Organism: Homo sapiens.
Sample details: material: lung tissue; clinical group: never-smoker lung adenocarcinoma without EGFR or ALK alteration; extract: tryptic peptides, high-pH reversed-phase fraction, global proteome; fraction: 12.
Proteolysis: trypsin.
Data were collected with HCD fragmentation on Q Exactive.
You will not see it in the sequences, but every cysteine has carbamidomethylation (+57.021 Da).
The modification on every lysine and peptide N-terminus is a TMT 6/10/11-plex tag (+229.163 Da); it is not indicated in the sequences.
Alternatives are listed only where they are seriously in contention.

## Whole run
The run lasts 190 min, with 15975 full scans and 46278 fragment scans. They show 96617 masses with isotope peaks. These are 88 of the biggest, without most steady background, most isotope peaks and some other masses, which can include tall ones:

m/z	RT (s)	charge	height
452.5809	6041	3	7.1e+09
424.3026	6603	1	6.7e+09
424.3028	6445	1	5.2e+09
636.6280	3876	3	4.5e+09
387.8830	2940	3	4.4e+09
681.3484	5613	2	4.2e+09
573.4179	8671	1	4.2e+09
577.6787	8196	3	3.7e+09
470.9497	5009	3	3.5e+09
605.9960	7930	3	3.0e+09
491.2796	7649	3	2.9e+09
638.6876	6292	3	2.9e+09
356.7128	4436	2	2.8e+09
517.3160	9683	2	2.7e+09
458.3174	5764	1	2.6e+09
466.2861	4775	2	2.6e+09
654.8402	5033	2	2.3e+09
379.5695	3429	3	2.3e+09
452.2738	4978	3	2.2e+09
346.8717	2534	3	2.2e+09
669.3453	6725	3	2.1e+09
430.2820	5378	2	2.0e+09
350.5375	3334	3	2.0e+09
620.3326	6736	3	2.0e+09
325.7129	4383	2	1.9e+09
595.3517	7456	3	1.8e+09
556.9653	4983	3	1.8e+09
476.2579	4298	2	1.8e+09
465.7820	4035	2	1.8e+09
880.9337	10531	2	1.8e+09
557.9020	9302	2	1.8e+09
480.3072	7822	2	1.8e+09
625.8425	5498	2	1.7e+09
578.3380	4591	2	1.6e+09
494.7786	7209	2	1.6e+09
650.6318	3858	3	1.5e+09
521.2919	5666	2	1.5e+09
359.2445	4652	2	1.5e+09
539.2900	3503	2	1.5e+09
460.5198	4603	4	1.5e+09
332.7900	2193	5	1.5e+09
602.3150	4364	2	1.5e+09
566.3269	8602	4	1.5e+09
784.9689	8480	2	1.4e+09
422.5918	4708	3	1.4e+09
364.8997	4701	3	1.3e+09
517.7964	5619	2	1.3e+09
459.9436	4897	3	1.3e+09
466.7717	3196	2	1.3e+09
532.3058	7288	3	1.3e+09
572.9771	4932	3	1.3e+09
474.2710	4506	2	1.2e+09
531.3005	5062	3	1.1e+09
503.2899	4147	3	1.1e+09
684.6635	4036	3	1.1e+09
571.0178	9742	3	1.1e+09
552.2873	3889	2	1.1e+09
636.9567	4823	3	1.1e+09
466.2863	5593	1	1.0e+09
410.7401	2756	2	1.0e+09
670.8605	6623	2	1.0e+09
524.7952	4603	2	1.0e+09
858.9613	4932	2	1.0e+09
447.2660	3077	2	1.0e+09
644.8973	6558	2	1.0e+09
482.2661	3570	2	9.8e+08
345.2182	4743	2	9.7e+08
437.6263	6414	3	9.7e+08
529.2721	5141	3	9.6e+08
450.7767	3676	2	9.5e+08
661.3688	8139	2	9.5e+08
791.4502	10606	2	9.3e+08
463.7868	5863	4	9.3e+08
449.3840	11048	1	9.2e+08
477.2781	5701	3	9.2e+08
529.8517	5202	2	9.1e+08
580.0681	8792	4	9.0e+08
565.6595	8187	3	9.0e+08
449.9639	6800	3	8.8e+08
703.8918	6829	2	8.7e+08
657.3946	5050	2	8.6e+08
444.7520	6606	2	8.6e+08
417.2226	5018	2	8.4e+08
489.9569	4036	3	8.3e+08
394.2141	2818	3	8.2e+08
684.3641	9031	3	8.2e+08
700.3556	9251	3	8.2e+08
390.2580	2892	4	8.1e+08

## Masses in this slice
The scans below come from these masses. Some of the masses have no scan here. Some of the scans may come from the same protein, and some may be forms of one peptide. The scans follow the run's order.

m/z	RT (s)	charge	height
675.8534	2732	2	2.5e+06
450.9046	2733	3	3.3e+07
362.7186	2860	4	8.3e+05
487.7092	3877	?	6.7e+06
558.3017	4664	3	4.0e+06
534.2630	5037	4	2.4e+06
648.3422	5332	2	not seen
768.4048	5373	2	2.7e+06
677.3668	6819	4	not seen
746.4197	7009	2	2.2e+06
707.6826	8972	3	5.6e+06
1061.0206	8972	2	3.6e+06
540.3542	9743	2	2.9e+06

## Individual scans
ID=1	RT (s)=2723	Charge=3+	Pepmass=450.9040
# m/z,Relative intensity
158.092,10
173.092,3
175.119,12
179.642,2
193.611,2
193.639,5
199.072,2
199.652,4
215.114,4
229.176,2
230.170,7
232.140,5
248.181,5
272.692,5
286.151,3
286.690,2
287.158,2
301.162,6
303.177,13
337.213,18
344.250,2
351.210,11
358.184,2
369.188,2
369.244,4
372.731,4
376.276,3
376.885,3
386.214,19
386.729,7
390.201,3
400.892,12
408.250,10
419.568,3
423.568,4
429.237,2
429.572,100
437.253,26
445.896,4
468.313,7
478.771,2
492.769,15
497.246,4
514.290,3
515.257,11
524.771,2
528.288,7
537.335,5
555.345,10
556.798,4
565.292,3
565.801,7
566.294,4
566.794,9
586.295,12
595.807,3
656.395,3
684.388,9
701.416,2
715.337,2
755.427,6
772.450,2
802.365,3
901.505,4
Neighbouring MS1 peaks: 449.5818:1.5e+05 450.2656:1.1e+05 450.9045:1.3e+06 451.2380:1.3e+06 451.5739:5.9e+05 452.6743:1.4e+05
Interpreted peaks: 158.092 y1-NH3, 175.119 y1, 193.639 b1^2, 215.114 y2-NH3, 230.170 intact tag, 232.140 y2, 286.151 y3-NH3, 286.690 b3^2, 303.177 y3, 351.210 b4^2, 386.214 y4-CH4SO, 386.729 b5^2, 429.572 precursor-CH4SO^3, 468.313 b2-NH3, 515.257 y5-CH4SO, 524.771 b7^2, 555.345 b3-NH3, 586.295 y6-CH4SO, 684.388 b4-NH3, 701.416 b4, 715.337 y7-CH4SO, 755.427 b5-NH3, 772.450 b5, 802.365 y8-CH4SO
Proposed peptide: RVSEAEM[Oxidation]AGR - 0.99
Source protein: Fibulin-2 (FBLN2, P98095)

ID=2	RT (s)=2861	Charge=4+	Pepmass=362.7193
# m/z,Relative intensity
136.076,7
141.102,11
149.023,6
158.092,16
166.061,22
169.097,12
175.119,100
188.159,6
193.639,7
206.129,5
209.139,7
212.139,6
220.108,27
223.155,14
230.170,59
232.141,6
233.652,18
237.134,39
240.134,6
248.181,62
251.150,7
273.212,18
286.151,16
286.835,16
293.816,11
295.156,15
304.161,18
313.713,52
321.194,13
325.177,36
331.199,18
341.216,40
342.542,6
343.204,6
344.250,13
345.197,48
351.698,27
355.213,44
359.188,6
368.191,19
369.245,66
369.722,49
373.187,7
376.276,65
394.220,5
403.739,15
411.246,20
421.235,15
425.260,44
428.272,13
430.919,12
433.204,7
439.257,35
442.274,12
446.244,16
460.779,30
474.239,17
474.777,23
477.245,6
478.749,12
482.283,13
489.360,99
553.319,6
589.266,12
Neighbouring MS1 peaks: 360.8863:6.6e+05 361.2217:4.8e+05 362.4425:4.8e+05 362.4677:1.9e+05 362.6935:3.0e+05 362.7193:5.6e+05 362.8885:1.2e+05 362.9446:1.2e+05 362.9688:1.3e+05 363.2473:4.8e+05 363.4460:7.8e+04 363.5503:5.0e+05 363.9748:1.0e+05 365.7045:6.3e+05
Interpreted peaks: 158.092 y1-NH3, 175.119 y1, 193.639 b1^2, 206.129 y3-NH3^2, 230.170 intact tag, 233.652 b2-NH3^2, 240.134 int. PAA, 321.194 y6^2, 355.213 b4^2, 369.722 y7^2, 403.739 b5^2, 411.246 y3-NH3, 428.272 y3, 439.257 b6^2, 474.777 b7^2, 482.283 y4-NH3, 553.319 y5-NH3
Proposed peptide: RPPEPAAAPRR via the M+1 peak - 0.99
Source protein: Fibulin-2 (FBLN2, P98095)

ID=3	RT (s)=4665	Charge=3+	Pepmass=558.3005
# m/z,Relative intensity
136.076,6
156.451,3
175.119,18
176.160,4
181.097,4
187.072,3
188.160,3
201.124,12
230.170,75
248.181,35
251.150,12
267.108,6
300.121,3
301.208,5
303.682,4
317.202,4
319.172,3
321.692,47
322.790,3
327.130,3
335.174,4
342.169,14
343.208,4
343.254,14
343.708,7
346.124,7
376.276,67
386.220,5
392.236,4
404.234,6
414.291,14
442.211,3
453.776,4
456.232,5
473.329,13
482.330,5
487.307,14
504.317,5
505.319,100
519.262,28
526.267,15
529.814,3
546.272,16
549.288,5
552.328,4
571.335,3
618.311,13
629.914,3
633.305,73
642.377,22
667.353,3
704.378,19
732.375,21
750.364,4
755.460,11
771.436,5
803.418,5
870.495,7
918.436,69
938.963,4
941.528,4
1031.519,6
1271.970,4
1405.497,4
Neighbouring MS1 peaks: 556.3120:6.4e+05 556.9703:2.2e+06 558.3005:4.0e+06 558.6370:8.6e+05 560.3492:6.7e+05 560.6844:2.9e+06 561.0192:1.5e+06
Interpreted peaks: 187.072 int. AD, 230.170 intact tag, 251.150 int. LH, 267.108 int. HE, 317.202 b1, 321.692 y3^2, 376.276 y1, 386.220 b2-H2O, 404.234 b2, 487.307 y2-H2O, 505.319 y2, 519.262 b3, 633.305 b4, 642.377 y3, 704.378 a5, 732.375 b5, 755.460 y4, 870.495 y5, 918.436 b7, 941.528 y6, 1031.519 b8
Proposed peptide: SSDNVADLHEK - 0.99
Source protein: Proteasome subunit beta type-5 (PSMB5, P28074)

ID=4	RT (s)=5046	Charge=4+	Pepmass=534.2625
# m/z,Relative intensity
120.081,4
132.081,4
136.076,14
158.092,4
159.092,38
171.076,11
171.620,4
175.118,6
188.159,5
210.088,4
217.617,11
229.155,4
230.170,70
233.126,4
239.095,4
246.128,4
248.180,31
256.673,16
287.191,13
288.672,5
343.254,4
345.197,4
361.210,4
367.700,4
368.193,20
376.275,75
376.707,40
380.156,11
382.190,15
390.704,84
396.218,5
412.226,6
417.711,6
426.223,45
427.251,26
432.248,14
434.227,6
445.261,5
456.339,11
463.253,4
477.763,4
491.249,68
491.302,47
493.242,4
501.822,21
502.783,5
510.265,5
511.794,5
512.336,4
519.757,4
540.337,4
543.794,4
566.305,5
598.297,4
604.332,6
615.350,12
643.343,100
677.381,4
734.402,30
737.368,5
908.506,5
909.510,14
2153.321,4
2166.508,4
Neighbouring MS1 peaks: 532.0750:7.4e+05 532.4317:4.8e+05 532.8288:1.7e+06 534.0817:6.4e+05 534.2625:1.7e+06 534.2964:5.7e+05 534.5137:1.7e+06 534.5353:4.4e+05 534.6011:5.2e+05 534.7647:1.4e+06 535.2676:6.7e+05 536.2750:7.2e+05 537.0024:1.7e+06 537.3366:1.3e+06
Interpreted peaks: 159.092 W immonium, 230.170 intact tag, 287.191 b1, 376.275 y1, 427.251 b3-CH4SO, 434.227 b2, 463.253 a3, 491.249 b3, 491.302 y2, 540.337 b4-CH4SO, 604.332 b4, 677.381 y3, 734.402 y4
Proposed peptide: GM[Oxidation]GLSM[Oxidation]GTMICGWDK - 0.50; else GM[Oxidation]GLSMGTM[Oxidation]ICGWDK - 0.45
Source protein: Proteasome subunit beta type-5 (PSMB5, P28074)

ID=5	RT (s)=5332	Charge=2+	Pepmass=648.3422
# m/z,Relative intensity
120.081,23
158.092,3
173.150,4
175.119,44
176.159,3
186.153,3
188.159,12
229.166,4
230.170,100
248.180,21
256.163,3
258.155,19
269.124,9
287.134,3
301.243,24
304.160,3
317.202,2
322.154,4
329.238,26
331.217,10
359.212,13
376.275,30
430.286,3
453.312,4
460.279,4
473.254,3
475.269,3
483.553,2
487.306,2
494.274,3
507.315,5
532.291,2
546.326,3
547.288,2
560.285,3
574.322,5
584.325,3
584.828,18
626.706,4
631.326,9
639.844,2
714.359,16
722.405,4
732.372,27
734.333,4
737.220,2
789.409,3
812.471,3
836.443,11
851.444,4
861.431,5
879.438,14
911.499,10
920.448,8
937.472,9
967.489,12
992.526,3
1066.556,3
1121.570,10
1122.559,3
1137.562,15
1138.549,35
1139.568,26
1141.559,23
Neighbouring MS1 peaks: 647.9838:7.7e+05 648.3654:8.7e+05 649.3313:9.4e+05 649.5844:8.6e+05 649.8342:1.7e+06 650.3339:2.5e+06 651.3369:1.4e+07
Interpreted peaks: 120.081 F immonium, 158.092 y1-NH3, 175.119 y1, 230.170 intact tag, 287.134 y2-NH3, 304.160 y2, 331.217 a1, 359.212 b1, 473.254 b2, 532.291 a3, 547.288 y4-NH3, 560.285 b3, 631.326 b4, 714.359 b5-H2O, 732.372 b5, 851.444 a6, 861.431 b6-H2O, 879.438 b6, 920.448 y8-NH3, 937.472 y8, 992.526 b7, 1121.570 b8
Proposed peptide: ENSATFIER - 0.99
Source protein: Rho guanine nucleotide exchange factor 38 (ARHGEF38, Q9NXL2)

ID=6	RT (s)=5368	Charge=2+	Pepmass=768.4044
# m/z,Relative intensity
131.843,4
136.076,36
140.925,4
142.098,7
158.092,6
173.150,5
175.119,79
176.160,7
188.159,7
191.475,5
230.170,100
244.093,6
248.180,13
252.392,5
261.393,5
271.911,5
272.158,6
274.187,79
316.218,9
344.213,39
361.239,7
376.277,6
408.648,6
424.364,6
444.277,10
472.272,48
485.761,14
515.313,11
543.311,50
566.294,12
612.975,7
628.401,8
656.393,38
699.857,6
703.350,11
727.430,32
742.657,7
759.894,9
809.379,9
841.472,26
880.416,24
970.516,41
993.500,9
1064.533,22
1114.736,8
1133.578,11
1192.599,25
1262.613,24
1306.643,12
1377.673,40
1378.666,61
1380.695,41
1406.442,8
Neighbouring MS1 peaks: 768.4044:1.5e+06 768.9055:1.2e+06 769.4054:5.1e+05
Interpreted peaks: 136.076 Y immonium, 158.092 y1-NH3, 175.119 y1, 230.170 intact tag, 244.093 int. NE, 274.187 y2, 316.218 a1, 344.213 b1, 444.277 a2, 472.272 b2, 515.313 a3, 543.311 b3, 566.294 y4, 628.401 a4, 656.393 b4, 727.430 b5, 759.894 precursor-NH3^2, 809.379 y6, 841.472 b6, 880.416 y7, 970.516 b7, 993.500 y8, 1064.533 y9, 1133.578 b8, 1192.599 y10, 1262.613 b9
Proposed peptide: NQAIANEYEVR - 0.99
Source protein: Protein FAM98A (FAM98A, Q8NCA5)

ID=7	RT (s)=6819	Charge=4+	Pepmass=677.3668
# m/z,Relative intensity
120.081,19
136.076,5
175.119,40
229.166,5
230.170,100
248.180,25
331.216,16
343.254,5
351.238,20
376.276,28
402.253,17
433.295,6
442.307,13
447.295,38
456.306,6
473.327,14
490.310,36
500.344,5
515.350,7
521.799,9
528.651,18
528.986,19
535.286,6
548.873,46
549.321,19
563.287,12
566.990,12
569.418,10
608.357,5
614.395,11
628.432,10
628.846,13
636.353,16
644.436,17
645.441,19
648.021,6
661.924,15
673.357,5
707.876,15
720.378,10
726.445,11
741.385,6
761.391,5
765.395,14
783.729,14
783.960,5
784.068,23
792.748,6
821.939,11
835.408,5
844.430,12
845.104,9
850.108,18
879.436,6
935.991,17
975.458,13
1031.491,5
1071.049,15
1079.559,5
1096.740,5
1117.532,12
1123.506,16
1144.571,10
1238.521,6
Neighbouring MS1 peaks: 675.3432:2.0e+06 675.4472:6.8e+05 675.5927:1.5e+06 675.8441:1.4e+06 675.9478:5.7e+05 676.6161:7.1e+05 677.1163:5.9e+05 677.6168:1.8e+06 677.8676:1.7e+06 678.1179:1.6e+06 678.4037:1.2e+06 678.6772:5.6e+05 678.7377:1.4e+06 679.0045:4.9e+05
Interpreted peaks: 120.081 F immonium, 230.170 intact tag, 331.216 b1, 376.276 y1, 402.253 b2, 447.295 y10^3, 490.310 y11^3, 500.344 y7^2, 515.350 y2-NH3, 528.651 y12^3, 528.986 y12^3 M+1, 548.873 y8^2, 549.321 b3, 566.990 y13^3, 608.357 a4, 628.432 y3-NH3, 636.353 b4, 648.021 y15^3, 661.924 y10-NH3^2, 726.445 y11-NH3^2, 765.395 b5, 783.960 y12-NH3^2, 792.748 y19^3, 879.436 b6, 1031.491 b17^2, 1071.049 y17-NH3^2, 1079.559 y17^2, 1096.740 y8, 1123.506 b8, 1144.571 y18-NH3^2, 1238.521 b9
Proposed peptide: TAFSENEDDESRPAVALIRK - 0.99
Source protein: E3 ubiquitin-protein ligase HECTD1 (HECTD1, Q9ULT8)

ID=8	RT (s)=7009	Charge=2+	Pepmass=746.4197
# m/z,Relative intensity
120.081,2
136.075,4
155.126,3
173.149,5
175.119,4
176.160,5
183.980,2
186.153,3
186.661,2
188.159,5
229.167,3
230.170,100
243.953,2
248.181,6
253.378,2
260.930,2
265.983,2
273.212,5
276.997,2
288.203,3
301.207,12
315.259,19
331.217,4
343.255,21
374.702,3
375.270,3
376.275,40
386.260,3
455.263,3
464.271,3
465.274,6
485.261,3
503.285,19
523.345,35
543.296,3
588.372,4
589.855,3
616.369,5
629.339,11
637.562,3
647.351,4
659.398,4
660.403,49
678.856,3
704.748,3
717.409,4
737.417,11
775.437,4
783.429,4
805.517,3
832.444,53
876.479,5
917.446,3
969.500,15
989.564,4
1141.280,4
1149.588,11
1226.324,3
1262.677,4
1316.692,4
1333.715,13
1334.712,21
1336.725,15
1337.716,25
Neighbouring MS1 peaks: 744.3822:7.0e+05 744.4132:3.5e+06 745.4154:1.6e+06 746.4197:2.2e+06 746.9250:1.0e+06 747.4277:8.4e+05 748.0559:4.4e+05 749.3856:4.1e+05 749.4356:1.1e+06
Interpreted peaks: 120.081 F immonium, 230.170 intact tag, 315.259 a1, 343.255 b1, 376.275 y1, 485.261 b6^2, 503.285 b2, 523.345 y2, 588.372 a3, 616.369 b3, 660.403 y3, 737.417 precursor-H2O^2, 775.437 y4, 832.444 b5, 876.479 y5, 969.500 b6, 989.564 y6, 1149.588 y7
Proposed peptide: ICLTDHFK - 0.99
Source protein: Ubiquitin-fold modifier-conjugating enzyme 1 (UFC1, Q9Y3C8)

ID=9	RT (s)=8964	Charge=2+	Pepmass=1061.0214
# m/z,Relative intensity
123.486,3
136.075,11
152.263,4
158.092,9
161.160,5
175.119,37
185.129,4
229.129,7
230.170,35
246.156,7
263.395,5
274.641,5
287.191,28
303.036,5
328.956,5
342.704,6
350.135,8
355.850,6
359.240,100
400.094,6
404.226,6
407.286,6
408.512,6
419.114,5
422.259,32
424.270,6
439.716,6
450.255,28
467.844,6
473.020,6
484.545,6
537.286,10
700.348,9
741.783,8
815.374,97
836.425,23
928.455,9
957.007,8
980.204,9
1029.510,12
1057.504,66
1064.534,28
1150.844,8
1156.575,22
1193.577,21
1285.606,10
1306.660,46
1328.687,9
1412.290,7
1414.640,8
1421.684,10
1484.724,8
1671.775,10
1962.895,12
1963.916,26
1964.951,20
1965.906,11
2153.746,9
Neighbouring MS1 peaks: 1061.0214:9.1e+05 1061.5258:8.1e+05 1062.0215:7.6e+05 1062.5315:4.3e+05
Interpreted peaks: 136.075 Y immonium, 158.092 y1-NH3, 175.119 y1, 185.129 int. LA, 229.129 y2-NH3, 230.170 intact tag, 246.156 y2, 287.191 b1, 350.135 int. AYD, 359.240 y3, 422.259 a2, 450.255 b2, 537.286 b3, 700.348 b4, 815.374 b5, 836.425 y7, 928.455 b6, 1029.510 a7, 1057.504 b7, 1064.534 y9, 1156.575 b8, 1193.577 y10, 1285.606 b9, 1306.660 y11, 1421.684 y12, 1484.724 b11, 1671.775 y14
Proposed peptide: GYSYDLEVEQAYDLAR - 0.99
Source protein: Proteasome subunit beta type-5 (PSMB5, P28074)

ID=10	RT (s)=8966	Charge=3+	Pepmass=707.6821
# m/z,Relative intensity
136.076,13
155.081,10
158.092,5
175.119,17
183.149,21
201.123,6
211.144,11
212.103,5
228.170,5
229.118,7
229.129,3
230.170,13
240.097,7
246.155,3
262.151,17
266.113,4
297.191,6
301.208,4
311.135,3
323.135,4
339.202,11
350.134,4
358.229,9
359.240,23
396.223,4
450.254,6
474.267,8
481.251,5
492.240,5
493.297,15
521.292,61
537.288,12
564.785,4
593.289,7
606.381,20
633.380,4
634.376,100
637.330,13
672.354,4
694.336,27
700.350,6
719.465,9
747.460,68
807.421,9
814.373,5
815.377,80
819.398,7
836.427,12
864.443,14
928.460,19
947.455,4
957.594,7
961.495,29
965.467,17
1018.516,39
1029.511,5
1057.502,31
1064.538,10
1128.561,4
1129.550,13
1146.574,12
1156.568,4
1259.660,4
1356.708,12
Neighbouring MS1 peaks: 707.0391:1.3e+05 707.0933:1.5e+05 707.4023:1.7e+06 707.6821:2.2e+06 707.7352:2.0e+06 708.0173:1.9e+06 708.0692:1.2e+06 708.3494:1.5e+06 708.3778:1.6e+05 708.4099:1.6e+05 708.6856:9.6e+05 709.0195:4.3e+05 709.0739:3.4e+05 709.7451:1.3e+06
Same neutral mass as scan 9, at another charge and at about the same time. Shared peaks include that scan's b6, b7, b8, y1, y2, y3, y7 and y9.
Interpreted peaks: 136.076 Y immonium, 158.092 y1-NH3, 175.119 y1, 229.129 y2-NH3, 230.170 intact tag, 246.155 y2, 350.134 int. AYD, 359.240 y3, 450.254 b2, 474.267 y4, 537.288 b3, 637.330 y5, 672.354 a4, 700.350 b4, 815.377 b5, 819.398 y7-NH3, 836.427 y7, 928.460 b6, 947.455 y8-H2O, 965.467 y8, 1029.511 a7, 1057.502 b7, 1064.538 y9, 1156.568 b8
Proposed peptide: GYSYDLEVEQAYDLAR - 0.99
Source protein: Proteasome subunit beta type-5 (PSMB5, P28074)

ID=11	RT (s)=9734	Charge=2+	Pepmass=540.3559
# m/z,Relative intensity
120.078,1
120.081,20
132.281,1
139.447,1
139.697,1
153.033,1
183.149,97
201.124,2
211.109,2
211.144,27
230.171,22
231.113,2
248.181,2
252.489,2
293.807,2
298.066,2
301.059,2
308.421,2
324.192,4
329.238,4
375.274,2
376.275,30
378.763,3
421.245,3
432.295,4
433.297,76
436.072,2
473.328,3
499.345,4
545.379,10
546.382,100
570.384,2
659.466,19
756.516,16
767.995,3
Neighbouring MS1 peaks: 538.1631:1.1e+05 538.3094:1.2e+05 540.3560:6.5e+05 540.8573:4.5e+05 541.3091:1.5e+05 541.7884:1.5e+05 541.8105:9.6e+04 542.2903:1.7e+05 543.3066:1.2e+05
Interpreted peaks: none made
Proposed peptide: unidentified

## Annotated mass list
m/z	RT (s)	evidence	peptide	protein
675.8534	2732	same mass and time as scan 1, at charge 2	RVSEAEM[Oxidation]AGR	FBLN2
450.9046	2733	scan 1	RVSEAEM[Oxidation]AGR	FBLN2
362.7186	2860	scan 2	RPPEPAAAPRR via the M+1 peak	FBLN2
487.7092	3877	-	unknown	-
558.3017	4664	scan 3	SSDNVADLHEK	PSMB5
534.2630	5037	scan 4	GM[Oxidation]GLSM[Oxidation]GTMICGWDK (site uncertain)	PSMB5
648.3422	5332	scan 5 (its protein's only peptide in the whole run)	ENSATFIER	ARHGEF38 (rests on one peptide)
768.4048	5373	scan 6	NQAIANEYEVR	FAM98A
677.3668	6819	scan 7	TAFSENEDDESRPAVALIRK	HECTD1
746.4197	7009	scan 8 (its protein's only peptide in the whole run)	ICLTDHFK	UFC1 (rests on one peptide)
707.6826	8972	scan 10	GYSYDLEVEQAYDLAR	PSMB5
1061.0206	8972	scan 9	GYSYDLEVEQAYDLAR	PSMB5
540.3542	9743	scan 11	unknown	-

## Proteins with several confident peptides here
- Scans 1 and 2: 2 peptides of Fibulin-2 (FBLN2, P98095). These scans cover residues 566-585 of its 1184 residues.
- Scans 3, 4, 9 and 10: 3 peptides of Proteasome subunit beta type-5 (PSMB5, P28074). These scans cover residues 151-165, 201-216 and 247-257 of its 263 residues.